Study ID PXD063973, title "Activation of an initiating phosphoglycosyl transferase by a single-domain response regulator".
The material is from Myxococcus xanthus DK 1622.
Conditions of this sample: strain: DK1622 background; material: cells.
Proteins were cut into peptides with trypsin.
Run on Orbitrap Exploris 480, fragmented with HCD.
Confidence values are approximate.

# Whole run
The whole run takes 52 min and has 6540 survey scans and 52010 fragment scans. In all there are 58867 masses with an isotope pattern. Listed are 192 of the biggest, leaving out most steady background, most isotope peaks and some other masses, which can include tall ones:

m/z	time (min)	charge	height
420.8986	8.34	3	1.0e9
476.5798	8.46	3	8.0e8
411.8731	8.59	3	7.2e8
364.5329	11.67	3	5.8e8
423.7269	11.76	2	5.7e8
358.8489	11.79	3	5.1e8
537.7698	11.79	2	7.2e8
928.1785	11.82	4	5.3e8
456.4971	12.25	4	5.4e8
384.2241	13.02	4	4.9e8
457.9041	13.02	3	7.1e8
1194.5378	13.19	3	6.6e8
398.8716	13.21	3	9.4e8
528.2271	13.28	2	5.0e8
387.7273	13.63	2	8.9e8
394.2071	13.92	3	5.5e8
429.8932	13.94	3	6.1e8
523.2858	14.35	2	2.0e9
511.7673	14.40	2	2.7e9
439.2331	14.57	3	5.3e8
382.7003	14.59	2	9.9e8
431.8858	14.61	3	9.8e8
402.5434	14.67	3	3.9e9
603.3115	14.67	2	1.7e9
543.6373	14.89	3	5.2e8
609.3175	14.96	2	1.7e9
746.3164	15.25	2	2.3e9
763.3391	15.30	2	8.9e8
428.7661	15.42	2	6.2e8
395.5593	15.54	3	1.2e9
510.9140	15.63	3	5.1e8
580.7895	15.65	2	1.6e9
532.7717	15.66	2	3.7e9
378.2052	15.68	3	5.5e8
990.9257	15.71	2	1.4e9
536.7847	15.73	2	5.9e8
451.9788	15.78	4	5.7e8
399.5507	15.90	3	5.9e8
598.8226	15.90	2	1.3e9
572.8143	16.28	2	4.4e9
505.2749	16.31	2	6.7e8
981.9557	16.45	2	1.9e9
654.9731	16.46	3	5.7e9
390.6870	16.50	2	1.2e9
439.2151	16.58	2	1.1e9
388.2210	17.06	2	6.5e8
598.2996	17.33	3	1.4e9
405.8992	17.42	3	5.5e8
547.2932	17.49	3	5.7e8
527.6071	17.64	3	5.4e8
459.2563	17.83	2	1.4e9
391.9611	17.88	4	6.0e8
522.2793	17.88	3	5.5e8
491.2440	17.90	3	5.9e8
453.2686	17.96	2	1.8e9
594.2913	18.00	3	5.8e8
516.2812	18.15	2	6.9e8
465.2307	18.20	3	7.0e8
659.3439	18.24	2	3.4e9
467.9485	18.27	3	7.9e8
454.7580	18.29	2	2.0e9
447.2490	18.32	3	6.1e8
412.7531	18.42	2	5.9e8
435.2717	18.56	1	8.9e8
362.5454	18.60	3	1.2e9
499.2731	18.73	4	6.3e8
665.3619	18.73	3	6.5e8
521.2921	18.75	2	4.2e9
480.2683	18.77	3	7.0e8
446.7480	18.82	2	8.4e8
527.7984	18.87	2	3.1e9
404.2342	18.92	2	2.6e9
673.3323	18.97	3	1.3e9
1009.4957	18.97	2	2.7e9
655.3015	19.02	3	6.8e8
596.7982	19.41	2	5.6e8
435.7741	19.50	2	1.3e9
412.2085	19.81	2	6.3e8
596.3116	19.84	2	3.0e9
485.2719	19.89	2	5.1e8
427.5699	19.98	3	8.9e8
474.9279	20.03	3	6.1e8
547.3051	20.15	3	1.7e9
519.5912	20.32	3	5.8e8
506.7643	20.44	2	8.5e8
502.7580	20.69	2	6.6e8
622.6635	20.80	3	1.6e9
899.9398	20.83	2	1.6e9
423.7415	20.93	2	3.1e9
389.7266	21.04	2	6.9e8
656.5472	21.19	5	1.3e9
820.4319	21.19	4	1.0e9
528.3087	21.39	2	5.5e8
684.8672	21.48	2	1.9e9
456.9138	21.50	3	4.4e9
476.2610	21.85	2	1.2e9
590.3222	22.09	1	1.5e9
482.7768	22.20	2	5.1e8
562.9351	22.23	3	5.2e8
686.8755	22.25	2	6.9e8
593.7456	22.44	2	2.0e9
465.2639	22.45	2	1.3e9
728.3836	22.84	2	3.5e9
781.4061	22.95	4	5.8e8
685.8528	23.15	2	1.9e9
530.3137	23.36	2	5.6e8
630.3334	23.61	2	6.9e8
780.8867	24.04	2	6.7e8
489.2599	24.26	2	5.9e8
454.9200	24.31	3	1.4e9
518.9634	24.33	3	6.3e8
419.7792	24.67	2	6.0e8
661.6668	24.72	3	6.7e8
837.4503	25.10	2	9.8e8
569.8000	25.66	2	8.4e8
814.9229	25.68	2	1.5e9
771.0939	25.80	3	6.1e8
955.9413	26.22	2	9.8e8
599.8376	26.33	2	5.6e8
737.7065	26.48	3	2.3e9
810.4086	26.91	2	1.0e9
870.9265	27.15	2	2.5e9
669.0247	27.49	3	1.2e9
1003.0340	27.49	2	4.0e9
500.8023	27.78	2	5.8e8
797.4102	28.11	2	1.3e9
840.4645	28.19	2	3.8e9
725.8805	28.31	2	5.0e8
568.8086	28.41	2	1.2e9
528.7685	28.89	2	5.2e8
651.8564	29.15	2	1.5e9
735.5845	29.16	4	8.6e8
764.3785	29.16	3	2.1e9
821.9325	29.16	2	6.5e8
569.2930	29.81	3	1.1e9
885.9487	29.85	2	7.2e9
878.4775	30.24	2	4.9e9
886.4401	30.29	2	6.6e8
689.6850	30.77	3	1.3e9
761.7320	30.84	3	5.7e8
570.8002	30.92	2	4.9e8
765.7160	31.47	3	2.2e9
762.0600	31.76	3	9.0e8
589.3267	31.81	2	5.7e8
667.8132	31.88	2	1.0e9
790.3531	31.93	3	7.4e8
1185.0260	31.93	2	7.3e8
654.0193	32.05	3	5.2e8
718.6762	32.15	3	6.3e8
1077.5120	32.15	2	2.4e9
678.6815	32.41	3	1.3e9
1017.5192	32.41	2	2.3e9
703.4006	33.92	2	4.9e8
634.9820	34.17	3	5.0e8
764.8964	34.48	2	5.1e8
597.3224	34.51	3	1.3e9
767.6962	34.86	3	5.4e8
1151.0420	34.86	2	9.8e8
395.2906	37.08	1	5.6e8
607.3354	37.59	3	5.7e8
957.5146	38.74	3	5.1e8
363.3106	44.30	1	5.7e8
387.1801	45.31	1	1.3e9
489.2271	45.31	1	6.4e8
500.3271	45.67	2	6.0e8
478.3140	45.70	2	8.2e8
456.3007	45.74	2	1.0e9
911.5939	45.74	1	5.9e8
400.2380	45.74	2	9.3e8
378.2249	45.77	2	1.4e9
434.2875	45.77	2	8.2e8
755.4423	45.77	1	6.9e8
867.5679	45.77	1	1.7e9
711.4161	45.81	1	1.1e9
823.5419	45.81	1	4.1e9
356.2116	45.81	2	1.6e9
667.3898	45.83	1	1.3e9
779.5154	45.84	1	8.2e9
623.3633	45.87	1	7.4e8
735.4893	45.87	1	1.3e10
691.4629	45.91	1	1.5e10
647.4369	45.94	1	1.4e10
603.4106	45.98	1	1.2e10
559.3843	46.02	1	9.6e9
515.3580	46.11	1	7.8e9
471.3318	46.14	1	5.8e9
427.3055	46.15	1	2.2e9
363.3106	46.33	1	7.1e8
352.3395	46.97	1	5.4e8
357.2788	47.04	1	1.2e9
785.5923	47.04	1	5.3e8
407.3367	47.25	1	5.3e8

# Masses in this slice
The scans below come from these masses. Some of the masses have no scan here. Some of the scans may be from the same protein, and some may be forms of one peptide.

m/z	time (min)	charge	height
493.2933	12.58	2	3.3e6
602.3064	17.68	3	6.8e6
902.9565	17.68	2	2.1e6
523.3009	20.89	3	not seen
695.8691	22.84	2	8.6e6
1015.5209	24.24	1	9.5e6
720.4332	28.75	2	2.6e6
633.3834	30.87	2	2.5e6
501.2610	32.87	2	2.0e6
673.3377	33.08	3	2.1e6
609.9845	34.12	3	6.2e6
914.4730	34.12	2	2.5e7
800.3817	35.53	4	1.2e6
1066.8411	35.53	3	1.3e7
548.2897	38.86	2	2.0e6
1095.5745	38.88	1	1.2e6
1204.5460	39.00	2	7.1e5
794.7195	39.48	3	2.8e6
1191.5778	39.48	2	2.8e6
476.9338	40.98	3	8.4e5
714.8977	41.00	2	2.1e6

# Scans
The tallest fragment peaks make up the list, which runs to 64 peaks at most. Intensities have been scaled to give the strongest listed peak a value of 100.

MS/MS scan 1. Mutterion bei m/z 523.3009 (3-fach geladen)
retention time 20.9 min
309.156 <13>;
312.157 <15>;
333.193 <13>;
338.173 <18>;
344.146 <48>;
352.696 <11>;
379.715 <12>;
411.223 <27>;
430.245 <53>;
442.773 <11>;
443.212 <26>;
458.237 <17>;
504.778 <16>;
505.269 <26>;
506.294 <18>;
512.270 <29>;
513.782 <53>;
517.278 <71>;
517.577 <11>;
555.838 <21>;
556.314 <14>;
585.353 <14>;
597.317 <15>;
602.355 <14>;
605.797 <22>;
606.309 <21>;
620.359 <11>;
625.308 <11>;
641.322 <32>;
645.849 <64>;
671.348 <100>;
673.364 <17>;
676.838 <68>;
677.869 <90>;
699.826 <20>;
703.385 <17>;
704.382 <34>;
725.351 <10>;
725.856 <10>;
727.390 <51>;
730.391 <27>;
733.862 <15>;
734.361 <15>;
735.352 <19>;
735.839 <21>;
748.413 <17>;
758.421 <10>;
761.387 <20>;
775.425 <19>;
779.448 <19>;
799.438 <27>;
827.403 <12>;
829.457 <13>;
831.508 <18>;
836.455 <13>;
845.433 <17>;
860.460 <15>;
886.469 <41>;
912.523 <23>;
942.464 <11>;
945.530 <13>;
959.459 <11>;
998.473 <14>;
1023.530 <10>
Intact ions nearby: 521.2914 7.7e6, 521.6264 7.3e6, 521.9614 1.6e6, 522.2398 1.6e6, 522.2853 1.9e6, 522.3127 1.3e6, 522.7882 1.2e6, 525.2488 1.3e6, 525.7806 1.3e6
Annotation: 344.146 int. VDE, 443.212 int. VDEV, 506.294 y9^2, 517.278 y4, 555.838 y10^2, 620.359 y11^2, 671.348 y6, 677.869 y12^2, 727.390 y13^2, 799.438 y7, 912.523 y8
Hits:
  LVDEVVLKPGDQVR as its M+1 isotope [high]
Source protein: Sigma-54 dependent transcriptional regulator, Fis family (MXAN_3333, Q1D741)

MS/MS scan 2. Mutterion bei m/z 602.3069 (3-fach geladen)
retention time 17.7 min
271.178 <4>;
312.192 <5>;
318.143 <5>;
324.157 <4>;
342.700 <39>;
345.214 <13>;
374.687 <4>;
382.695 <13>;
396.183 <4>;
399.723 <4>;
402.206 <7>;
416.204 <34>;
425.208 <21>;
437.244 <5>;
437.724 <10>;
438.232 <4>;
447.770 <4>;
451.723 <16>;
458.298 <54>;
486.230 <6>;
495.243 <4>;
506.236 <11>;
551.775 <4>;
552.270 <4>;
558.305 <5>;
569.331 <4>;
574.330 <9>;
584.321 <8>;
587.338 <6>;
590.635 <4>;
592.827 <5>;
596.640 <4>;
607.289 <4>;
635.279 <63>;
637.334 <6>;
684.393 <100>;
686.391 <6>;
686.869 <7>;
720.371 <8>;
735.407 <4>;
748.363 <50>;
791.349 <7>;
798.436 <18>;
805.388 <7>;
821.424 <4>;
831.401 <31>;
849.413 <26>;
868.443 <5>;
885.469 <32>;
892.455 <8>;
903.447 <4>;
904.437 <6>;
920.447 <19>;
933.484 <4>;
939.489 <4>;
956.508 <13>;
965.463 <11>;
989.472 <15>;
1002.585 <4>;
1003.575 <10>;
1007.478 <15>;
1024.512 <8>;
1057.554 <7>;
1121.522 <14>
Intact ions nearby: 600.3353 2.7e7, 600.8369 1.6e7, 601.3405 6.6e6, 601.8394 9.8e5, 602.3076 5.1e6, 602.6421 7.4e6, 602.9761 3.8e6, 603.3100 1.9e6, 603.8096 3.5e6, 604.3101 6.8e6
Annotation: 312.192 int. PIT, 318.143 b5^2, 324.157 int. PEP, 342.700 y6^2, 374.687 b6^2, 399.723 y7^2, 416.204 b7-H2O^2, 425.208 b7^2, 451.723 b8-H2O^2, 458.298 y4, 495.243 b9-H2O^2, 506.236 b4, 569.331 y5-H2O, 587.338 y5, 607.289 a5, 635.279 b5, 684.393 y6, 720.371 a6, 748.363 b6, 798.436 y7, 831.401 b7-H2O, 849.413 b7, 868.443 y8-NH3, 885.469 y8, 892.455 a8, 920.447 b8, 956.508 y9, 989.472 b9-H2O, 1007.478 b9, 1057.554 y10, 1121.522 b10
Hits:
  REGYELTASNPEPITK [high]
Source protein: Large ribosomal subunit assembly factor BipA (typA, Q1D6Z7)

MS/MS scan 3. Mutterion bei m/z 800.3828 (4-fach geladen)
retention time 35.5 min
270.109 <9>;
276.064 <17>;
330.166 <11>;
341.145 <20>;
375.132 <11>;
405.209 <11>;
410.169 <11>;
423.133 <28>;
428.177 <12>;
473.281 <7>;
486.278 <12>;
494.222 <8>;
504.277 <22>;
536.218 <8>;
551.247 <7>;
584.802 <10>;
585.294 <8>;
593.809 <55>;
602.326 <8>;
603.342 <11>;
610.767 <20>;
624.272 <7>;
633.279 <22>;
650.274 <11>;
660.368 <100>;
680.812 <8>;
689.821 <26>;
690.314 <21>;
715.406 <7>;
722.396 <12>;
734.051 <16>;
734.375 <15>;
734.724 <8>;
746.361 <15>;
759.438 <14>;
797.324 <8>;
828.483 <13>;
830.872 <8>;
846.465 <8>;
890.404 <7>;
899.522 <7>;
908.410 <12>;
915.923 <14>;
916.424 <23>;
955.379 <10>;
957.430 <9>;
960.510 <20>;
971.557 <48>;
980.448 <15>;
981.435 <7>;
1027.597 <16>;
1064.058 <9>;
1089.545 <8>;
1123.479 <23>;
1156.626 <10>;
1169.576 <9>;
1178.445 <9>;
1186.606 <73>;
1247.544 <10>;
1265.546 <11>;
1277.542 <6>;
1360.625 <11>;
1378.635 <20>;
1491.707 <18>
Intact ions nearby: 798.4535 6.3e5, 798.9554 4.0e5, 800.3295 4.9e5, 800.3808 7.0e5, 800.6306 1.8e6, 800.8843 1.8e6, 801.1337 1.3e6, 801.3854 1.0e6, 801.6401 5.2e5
Annotation: 276.064 int. C(+57.02)D, 330.166 a3, 341.145 int. PEN, 375.132 int. C(+57.02)DV, 405.209 y3, 423.133 int. FC(+57.02)D, 428.177 int. PENS, 494.222 b9-H2O^2, 504.277 y4, 536.218 int. LFC(+57.02)D, 584.802 y11-H2O^2, 585.294 y11-NH3^2, 593.809 y11^2, 603.342 y5, 624.272 b11-H2O^2, 633.279 b11^2, 660.368 y6, 680.812 b12-H2O^2, 689.821 b12^2, 746.361 b13^2, 759.438 y7, 846.465 y8, 890.404 b8-H2O, 908.410 b8, 957.430 b16^2, 960.510 y9, 1089.545 y10, 1169.576 y11-NH3, 1186.606 y11, 1247.544 b11-H2O, 1265.546 b11, 1360.625 b12-H2O, 1378.635 b12, 1491.707 b13
Hits:
  EIDGQVHEPMELLFC(+57.02)DVPENSVGVVTER [high]
Source protein: Large ribosomal subunit assembly factor BipA (typA, Q1D6Z7)

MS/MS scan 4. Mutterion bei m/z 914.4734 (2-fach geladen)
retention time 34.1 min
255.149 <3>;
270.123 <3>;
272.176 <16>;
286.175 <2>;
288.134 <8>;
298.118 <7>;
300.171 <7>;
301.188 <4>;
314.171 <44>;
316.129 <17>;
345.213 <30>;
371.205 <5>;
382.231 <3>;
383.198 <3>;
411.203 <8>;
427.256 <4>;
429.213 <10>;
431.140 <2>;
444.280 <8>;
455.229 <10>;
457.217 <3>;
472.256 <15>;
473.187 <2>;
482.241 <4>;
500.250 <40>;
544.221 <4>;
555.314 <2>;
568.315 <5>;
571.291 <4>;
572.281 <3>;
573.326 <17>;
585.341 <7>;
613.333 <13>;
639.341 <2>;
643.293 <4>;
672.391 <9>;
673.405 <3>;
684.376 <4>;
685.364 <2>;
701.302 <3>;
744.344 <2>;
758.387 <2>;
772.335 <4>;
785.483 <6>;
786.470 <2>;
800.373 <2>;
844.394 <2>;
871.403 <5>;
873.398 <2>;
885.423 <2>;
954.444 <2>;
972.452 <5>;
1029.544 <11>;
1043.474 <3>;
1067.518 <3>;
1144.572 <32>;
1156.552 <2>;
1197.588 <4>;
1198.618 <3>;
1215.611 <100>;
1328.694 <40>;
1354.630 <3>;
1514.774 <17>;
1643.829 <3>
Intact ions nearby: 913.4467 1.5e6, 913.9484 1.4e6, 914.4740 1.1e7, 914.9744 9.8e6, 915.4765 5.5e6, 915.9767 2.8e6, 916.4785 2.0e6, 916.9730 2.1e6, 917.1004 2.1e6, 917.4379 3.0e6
Annotation: 272.176 int. WI-CO, 286.175 a3, 288.134 int. EW-CO, 298.118 int. EW-H2O, 300.171 int. WI, 314.171 b3, 316.129 int. EW, 345.213 y3, 371.205 int. WIA, 411.203 int. LEW-H2O, 427.256 y4-NH3, 429.213 int. LEW, 431.140 int. ADDE, 444.280 y4, 472.256 a4, 473.187 int. DDEL, 482.241 b4-H2O, 500.250 b4, 555.314 y5-H2O, 573.326 y5, 585.341 a5, 613.333 b5, 672.391 y6, 684.376 b6, 785.483 y7, 1029.544 y9, 1043.474 b9, 1144.572 y10, 1156.552 b10, 1197.588 y11-H2O, 1215.611 y11, 1328.694 y12, 1514.774 y13, 1643.829 y14
Hits:
  ALEWIADDELVEVTPK [high]
Source protein: Large ribosomal subunit assembly factor BipA (typA, Q1D6Z7)

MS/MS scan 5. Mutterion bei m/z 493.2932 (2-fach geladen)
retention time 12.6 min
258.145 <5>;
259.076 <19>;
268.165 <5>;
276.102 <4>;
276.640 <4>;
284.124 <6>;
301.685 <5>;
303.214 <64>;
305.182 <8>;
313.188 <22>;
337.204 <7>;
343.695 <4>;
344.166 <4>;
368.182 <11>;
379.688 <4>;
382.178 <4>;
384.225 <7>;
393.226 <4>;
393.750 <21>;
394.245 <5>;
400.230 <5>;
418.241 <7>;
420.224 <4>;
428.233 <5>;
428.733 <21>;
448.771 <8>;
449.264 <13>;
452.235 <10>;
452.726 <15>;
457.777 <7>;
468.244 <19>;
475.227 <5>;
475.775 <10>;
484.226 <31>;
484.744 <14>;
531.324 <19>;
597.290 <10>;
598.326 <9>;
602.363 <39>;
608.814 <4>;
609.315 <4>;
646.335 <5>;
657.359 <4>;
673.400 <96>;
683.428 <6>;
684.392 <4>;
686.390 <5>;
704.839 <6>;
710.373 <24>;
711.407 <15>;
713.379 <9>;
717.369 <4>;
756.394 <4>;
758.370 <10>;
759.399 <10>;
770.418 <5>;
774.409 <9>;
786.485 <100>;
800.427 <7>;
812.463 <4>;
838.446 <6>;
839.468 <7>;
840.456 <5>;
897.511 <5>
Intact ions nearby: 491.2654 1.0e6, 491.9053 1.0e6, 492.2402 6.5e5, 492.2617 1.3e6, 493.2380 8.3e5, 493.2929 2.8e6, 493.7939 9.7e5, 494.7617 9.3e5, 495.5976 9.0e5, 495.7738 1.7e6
Annotation: 301.685 y5^2, 303.214 y2, 313.188 b3, 337.204 y6^2, 384.225 b4, 393.750 y7^2, 400.230 y3-H2O, 418.241 y3, 448.771 y8-H2O^2, 449.264 y8-NH3^2, 457.777 y8^2, 531.324 y4, 602.363 y5, 673.400 y6, 786.485 y7, 897.511 y8-NH3
Hits:
  AQIAALDKR [high]
Source protein: Uncharacterized protein (MXAN_3517, Q1D6L2)

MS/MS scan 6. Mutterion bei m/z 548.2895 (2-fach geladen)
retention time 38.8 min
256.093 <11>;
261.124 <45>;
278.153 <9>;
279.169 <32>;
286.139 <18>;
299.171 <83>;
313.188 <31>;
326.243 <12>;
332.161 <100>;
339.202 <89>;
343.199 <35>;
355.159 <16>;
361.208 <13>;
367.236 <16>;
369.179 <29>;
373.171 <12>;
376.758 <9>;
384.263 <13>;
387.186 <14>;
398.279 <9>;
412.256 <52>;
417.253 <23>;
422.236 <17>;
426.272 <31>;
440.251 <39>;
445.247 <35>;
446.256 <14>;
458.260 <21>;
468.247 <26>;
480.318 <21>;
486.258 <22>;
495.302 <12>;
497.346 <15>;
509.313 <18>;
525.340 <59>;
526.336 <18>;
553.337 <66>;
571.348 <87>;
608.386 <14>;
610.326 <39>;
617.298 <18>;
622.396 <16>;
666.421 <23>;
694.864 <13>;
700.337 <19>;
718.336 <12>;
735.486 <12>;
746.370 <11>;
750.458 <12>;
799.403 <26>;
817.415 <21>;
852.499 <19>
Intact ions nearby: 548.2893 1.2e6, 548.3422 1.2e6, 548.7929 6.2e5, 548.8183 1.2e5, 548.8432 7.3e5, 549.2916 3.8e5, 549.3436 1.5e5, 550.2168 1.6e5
Annotation: 279.169 y2, 286.139 b3, 369.179 b4-H2O, 387.186 b4, 458.260 a5, 468.247 b5-H2O, 486.258 b5, 610.326 y5, 746.370 b7, 799.403 b8-H2O, 817.415 b8
Hits:
  LGDTVPYALF [high]
Source protein: Large ribosomal subunit assembly factor BipA (typA, Q1D6Z7)

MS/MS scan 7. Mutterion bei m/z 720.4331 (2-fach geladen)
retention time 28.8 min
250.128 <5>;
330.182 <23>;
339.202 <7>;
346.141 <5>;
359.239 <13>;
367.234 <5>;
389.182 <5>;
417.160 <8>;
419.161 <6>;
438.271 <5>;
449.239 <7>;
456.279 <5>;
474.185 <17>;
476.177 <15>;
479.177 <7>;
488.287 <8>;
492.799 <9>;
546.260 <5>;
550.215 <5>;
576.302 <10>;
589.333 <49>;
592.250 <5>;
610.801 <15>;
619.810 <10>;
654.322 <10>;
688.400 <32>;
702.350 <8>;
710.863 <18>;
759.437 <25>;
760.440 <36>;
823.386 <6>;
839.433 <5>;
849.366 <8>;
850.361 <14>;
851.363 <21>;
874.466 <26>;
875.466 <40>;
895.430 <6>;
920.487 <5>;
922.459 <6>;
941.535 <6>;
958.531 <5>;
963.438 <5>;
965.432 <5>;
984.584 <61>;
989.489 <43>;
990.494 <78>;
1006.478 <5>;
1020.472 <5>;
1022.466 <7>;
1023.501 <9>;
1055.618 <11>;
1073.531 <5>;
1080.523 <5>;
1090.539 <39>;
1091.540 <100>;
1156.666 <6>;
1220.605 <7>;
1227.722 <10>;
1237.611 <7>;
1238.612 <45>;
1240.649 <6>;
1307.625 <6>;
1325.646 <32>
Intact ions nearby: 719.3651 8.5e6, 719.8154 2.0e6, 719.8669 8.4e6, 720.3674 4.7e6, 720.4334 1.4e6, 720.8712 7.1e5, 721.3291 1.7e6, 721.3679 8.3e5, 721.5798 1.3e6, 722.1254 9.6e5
Annotation: 367.234 b4-H2O, 438.271 b5-H2O, 456.279 b5, 492.799 y10^2, 984.584 y10, 1055.618 y11, 1156.666 y12, 1227.722 y13
Hits:
  VLATAPASVSLLAAR [fairly high]
Source protein: Sigma-54 dependent transcriptional regulator, Fis family (MXAN_3333, Q1D741)
Probably co-isolated: LSFTDDAVTELAR, 2+, precursor 719.36. Ions: 359.239 y3, 449.239 b4, 589.333 y5, 688.400 y6, 759.437 y7, 874.466 y8, 989.489 y9, 1090.539 y10, 1237.611 y11

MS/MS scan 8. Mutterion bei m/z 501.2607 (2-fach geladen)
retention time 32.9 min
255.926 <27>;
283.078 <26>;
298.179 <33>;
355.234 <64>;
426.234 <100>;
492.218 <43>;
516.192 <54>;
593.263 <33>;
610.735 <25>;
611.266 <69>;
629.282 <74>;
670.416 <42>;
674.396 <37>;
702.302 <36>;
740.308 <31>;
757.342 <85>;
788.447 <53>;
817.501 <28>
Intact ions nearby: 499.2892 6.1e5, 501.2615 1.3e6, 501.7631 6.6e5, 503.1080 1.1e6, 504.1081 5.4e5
Annotation: 298.179 int. PSL, 355.234 y3-H2O, 426.234 int. PSLQ, 516.192 b5, 611.266 b6-H2O, 629.282 b6, 670.416 y6, 740.308 b7-NH3, 757.342 b7
Hits:
  SDEPSLQLL [high]
Source protein: Large ribosomal subunit assembly factor BipA (typA, Q1D6Z7)

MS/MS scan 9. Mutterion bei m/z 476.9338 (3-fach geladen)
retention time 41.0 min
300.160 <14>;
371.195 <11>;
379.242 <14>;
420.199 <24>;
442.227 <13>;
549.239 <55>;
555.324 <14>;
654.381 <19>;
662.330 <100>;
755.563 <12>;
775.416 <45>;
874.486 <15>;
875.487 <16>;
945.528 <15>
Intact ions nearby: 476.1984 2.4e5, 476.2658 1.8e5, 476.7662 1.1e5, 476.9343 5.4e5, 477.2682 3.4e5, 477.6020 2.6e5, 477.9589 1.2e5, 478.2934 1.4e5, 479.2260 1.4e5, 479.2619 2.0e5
Annotation: 300.160 b3, 371.195 b4, 420.199 y3, 549.239 y4, 555.324 b6, 654.381 b7, 662.330 y5, 775.416 y6, 874.486 y7, 875.487 y7+i, 945.528 y8
Hits:
  GELALAVIIENMR [high]
Source protein: Large ribosomal subunit assembly factor BipA (typA, Q1D6Z7)

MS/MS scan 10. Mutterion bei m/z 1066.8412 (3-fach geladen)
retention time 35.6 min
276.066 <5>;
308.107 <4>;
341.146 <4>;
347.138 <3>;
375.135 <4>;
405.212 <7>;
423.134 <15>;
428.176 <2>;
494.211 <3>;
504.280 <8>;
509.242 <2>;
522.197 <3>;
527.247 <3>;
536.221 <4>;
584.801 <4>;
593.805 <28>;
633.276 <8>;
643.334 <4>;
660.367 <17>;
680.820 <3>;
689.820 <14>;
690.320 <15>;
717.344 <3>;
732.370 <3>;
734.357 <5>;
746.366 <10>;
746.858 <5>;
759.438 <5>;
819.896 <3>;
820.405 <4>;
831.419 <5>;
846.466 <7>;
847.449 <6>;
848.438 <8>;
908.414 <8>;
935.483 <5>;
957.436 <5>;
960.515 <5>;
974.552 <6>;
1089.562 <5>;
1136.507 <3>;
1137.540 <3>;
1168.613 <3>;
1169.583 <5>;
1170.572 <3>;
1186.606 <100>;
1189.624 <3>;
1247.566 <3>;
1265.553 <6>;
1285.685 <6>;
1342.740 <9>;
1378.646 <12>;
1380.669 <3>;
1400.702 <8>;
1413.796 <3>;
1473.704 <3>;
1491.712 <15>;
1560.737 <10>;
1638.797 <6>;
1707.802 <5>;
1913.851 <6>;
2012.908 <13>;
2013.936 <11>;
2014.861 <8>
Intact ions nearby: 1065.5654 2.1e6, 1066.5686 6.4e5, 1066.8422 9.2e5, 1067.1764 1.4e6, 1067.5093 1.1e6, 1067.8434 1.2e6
Same neutral mass as scan 3, at another charge and at about the same time. Shared peaks include scan 3's y4, y6, y7, y8, y9, y10, y11 and y11^2.
Annotation: 276.066 int. C(+57.02)D, 308.107 int. FC(+57.02), 341.146 int. PEN, 375.135 int. C(+57.02)DV, 405.212 y3, 423.134 int. FC(+57.02)D, 428.176 int. PENS, 504.280 y4, 527.247 int. PENSV, 536.221 int. LFC(+57.02)D, 584.801 y11-H2O^2, 593.805 y11^2, 633.276 b11^2, 643.334 y12^2, 660.367 y6, 680.820 b12-H2O^2, 689.820 b12^2, 690.320 b12^2+i, 746.366 b13^2, 759.438 y7, 819.896 b14^2, 820.405 b14^2+i, 846.466 y8, 908.414 b8, 957.436 b16^2, 960.515 y9, 1089.562 y10, 1136.507 b10, 1137.540 y20-NH3^2, 1168.613 y11-H2O, 1169.583 y11-NH3, 1186.606 y11, 1265.553 b11, 1285.685 y12, 1378.646 b12, 1400.702 y13, 1473.704 b13-H2O, 1491.712 b13, 1560.737 y14, 1638.797 b14, 1707.802 y15, 1913.851 b16, 2012.908 b17
Hits:
  EIDGQVHEPMELLFC(+57.02)DVPENSVGVVTER [high]
Source protein: Large ribosomal subunit assembly factor BipA (typA, Q1D6Z7)

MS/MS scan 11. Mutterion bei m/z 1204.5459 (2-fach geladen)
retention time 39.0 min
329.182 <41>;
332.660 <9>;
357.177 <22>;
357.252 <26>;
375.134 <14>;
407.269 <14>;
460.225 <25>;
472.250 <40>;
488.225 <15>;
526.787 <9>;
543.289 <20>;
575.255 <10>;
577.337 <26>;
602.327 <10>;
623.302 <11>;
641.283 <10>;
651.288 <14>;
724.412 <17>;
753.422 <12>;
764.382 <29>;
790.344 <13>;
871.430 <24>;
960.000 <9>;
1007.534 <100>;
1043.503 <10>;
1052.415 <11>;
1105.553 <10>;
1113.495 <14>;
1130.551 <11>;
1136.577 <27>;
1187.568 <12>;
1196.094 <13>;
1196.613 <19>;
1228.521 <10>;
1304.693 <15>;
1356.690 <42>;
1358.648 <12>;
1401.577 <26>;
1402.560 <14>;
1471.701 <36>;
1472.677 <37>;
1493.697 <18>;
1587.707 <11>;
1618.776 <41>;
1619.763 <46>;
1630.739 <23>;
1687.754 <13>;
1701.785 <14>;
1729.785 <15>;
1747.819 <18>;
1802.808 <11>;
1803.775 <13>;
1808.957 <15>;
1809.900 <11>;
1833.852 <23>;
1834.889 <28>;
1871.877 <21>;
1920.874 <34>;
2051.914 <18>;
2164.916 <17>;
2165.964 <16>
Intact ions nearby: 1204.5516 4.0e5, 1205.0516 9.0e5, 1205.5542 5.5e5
Annotation: 329.182 a4, 357.177 b4, 357.252 y3, 460.225 a5, 488.225 b5, 575.255 b6, 577.337 y5, 724.412 y6, 764.382 int. PWFGYI, 790.344 b8, 1007.534 y8, 1052.415 b10, 1136.577 y9, 1401.577 b13, 1471.701 y12, 1618.776 y13, 1729.785 y14-NH3, 1833.852 y15, 1920.874 y16, 2051.914 y17, 2164.916 b19
Hits:
  GEGIMSSQFDGYEPWFGYIPK [high]
Source protein: Large ribosomal subunit assembly factor BipA (typA, Q1D6Z7)

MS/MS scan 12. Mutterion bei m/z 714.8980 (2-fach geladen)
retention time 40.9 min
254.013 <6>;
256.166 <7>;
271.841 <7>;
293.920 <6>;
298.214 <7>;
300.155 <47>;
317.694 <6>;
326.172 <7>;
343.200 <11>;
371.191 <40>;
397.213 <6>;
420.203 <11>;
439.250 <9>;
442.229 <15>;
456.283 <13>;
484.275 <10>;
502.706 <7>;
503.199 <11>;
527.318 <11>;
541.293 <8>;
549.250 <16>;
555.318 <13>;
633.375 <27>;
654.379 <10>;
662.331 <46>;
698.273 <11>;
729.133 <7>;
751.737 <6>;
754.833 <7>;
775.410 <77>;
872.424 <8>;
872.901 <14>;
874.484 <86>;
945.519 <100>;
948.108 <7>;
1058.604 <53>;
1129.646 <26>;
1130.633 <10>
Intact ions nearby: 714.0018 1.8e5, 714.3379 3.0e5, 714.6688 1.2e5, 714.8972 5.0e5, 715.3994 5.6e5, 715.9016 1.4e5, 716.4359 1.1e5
The same neutral mass as scan 9, in a different charge state and at about the same time. The peaks in common include scan 9's b6, b7, y3, y4, y5, y6, y7 and y8.
Annotation: 256.166 int. ALA, 298.214 int. LAL, 300.155 b3, 343.200 a4, 371.191 b4, 420.203 y3, 456.283 a5, 484.275 b5, 527.318 a6, 549.250 y4, 555.318 b6, 654.379 b7, 662.331 y5, 775.410 y6, 874.484 y7, 945.519 y8, 1058.604 y9, 1129.646 y10
Hits:
  GELALAVIIENMR [high]
Source protein: Large ribosomal subunit assembly factor BipA (typA, Q1D6Z7)

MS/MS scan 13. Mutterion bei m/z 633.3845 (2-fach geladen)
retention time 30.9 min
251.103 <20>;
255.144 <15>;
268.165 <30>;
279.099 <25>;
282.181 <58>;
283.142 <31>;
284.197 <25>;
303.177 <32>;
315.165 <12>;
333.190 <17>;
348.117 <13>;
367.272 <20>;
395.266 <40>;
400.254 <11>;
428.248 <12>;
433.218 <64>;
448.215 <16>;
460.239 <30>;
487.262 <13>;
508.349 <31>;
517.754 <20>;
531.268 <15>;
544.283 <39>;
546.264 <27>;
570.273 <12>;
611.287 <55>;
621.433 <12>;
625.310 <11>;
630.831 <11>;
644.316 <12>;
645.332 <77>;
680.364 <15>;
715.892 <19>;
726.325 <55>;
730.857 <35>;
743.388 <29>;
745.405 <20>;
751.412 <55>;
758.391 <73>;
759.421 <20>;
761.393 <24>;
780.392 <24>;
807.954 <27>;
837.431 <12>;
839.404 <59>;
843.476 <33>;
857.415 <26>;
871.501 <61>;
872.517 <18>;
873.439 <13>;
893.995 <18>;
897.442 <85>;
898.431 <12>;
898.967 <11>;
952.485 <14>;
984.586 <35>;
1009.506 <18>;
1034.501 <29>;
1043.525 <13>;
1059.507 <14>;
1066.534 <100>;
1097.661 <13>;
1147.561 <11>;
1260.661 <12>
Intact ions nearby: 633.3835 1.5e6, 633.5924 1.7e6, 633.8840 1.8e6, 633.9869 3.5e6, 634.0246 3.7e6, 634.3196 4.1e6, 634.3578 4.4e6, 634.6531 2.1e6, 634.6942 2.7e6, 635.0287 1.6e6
Annotation: 282.181 b3, 303.177 y3, 367.272 a4, 395.266 b4, 487.262 y5, 508.349 b5, 544.283 y6, 621.433 b6, 645.332 y7, 871.501 y9, 984.586 y10, 1097.661 y11
Hits:
  PALLLLTGPSAGR [high]
Source protein: Sigma-54 dependent transcriptional regulator, Fis family (MXAN_3333, Q1D741)
Probably co-isolated: SLGGLIDLC(+57.02)YR, 2+, precursor 633.83. Ions: 315.165 b4, 428.248 b5, 726.325 y5, 839.404 y6, 952.485 y7, 1009.506 y8, 1066.534 y9

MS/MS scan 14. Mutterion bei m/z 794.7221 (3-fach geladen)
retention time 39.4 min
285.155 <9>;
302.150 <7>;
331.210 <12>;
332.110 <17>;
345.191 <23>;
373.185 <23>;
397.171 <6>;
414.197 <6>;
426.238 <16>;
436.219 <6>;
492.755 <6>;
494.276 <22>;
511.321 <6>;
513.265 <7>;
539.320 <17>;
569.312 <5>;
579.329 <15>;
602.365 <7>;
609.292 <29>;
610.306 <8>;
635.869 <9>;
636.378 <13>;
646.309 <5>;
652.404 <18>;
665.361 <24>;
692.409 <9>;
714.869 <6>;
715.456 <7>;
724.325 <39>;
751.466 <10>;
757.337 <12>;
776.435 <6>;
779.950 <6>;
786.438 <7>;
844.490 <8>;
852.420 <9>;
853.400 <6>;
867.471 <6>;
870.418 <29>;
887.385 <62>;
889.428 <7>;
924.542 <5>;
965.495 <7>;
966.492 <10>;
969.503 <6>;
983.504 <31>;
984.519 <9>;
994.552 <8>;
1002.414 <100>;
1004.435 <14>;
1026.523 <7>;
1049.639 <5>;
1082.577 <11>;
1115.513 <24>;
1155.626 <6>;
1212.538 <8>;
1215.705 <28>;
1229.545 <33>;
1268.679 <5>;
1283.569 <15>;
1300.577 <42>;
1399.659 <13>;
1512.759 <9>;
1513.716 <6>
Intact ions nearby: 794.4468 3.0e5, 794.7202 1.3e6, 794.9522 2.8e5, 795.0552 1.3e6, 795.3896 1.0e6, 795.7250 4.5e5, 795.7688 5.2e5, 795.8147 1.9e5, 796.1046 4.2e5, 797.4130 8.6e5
Annotation: 285.155 int. VAN, 331.210 y3, 332.110 b3, 414.197 int. ANLD, 426.238 int. PSLQ, 494.276 y4, 539.320 int. PSLQL, 609.292 y5, 652.404 int. PSLQLL, 724.325 y6, 757.337 b7, 852.420 b8-H2O, 853.400 b8-NH3, 870.418 b8, 887.385 y7, 965.495 b9-H2O, 966.492 b9-NH3, 983.504 b9, 1002.414 y8, 1082.577 b10, 1115.513 y9, 1212.538 y10-NH3, 1229.545 y10, 1283.569 y11-NH3, 1300.577 y11, 1399.659 y12, 1512.759 y13
Hits:
  SDEPSLQLLVANLDYDDYVGR [high]
Source protein: Large ribosomal subunit assembly factor BipA (typA, Q1D6Z7)

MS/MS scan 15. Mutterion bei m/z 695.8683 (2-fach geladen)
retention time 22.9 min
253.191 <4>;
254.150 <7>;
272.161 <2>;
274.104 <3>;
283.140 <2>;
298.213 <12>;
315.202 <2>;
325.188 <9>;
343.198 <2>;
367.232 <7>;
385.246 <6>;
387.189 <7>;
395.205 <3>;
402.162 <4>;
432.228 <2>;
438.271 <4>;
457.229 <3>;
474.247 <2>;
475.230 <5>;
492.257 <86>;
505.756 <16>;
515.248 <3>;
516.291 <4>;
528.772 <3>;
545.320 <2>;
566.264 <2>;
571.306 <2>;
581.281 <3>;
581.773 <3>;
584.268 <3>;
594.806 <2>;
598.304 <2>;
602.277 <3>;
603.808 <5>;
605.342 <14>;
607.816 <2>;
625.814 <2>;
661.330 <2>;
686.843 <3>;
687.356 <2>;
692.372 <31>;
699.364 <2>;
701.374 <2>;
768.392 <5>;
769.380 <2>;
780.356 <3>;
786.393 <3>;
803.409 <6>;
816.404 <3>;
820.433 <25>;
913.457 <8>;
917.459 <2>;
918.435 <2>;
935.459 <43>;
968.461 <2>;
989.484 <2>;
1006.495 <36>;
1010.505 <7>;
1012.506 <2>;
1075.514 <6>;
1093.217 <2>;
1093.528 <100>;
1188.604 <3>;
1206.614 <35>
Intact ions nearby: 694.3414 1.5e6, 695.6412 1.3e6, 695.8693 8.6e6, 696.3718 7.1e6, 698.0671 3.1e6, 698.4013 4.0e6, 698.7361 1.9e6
Annotation: 254.150 int. ISA-H2O, 272.161 int. ISA, 274.104 int. SAD, 298.213 b3, 367.232 b4-H2O, 385.246 b4, 387.189 int. ISAD, 395.205 y3, 402.162 int. SADQ, 438.271 b5-H2O, 474.247 y4-H2O, 475.230 y4-NH3, 492.257 y4, 571.306 b6, 594.806 y11-H2O^2, 603.808 y11^2, 605.342 y5, 687.356 precursor-NH3^2, 692.372 y6, 699.364 b7, 768.392 b8-H2O, 769.380 b8-NH3, 786.393 b8, 803.409 y7-NH3, 820.433 y7, 918.435 y8-NH3, 935.459 y8, 1006.495 y9, 1075.514 y10-H2O, 1093.528 y10, 1188.604 y11-H2O, 1206.614 y11
Hits:
  AIISADQSLPYGR [high]
Source protein: Transport energizing protein, ExbD/TolR family (MXAN_6484, Q1CYB7)

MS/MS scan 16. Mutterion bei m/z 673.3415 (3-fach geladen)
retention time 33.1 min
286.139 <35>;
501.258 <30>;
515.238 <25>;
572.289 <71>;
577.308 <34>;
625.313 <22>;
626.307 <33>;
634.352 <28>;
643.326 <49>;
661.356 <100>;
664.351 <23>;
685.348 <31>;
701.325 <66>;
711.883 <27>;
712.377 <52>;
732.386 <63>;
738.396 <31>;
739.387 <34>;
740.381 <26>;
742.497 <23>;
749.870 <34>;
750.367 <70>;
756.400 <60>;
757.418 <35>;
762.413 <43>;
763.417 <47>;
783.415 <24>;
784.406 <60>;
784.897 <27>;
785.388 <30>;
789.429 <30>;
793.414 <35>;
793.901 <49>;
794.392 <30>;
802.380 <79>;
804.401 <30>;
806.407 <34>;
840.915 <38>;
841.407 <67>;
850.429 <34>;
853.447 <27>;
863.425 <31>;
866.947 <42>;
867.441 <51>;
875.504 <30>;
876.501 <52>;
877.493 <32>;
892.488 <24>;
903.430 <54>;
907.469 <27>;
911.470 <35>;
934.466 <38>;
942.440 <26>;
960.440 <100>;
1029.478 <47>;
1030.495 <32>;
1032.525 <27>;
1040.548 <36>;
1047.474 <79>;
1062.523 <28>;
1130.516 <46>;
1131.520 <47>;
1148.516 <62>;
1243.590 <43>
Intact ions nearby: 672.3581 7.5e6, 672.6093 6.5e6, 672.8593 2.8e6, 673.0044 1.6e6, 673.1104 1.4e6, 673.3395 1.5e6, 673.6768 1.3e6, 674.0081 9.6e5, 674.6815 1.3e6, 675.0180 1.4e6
Annotation: 286.139 b3, 577.308 y10^2, 661.356 y12^2, 711.883 y13^2, 784.406 y14-H2O^2, 784.897 y14-NH3^2, 793.414 y14^2, 866.947 y15^2, 867.441 y15^2+i, 907.469 y16-H2O^2, 1040.548 y9
Hits:
  ADVFYTPALHDSLAGWVR [fairly high]
Source protein: N-succinylarginine dihydrolase (astB, Q1DDF6)

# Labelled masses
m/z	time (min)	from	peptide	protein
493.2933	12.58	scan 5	AQIAALDKR	Uncharacterized protein (Q1D6L2)
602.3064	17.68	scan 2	REGYELTASNPEPITK	typA
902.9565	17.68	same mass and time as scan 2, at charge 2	REGYELTASNPEPITK	typA
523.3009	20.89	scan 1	LVDEVVLKPGDQVR as its M+1 isotope	Sigma-54 dependent transcriptional regulator, Fis family (Q1D741)
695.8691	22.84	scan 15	AIISADQSLPYGR	Transport energizing protein, ExbD/TolR family (Q1CYB7)
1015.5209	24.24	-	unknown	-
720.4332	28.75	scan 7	VLATAPASVSLLAAR	Sigma-54 dependent transcriptional regulator, Fis family (Q1D741)
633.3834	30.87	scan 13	PALLLLTGPSAGR	Sigma-54 dependent transcriptional regulator, Fis family (Q1D741)
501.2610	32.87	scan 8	SDEPSLQLL	typA
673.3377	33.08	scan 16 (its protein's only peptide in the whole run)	ADVFYTPALHDSLAGWVR	astB (rests on one peptide)
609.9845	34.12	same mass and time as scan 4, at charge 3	ALEWIADDELVEVTPK	typA
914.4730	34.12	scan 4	ALEWIADDELVEVTPK	typA
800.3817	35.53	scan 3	EIDGQVHEPMELLFC(+57.02)DVPENSVGVVTER	typA
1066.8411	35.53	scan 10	EIDGQVHEPMELLFC(+57.02)DVPENSVGVVTER	typA
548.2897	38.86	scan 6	LGDTVPYALF	typA
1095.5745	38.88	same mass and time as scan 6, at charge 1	LGDTVPYALF	typA
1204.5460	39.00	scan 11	GEGIMSSQFDGYEPWFGYIPK	typA
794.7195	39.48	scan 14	SDEPSLQLLVANLDYDDYVGR	typA
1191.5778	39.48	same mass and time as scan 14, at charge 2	SDEPSLQLLVANLDYDDYVGR	typA
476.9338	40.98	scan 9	GELALAVIIENMR	typA
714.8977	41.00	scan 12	GELALAVIIENMR	typA

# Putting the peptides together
- Scans 1, 7 and 13: 3 peptides of Sigma-54 dependent transcriptional regulator, Fis family (MXAN_3333, Q1D741). These scans cover residues 2-14, 71-84 and 392-406 of its 566 residues.
- Scans 2, 3, 4, 6, 8, 9, 10, 11, 12 and 14: 8 peptides of Large ribosomal subunit assembly factor BipA (typA, Q1D6Z7). These scans cover residues 202-222, 364-420, 463-483, 494-503 and 569-584 of its 615 residues.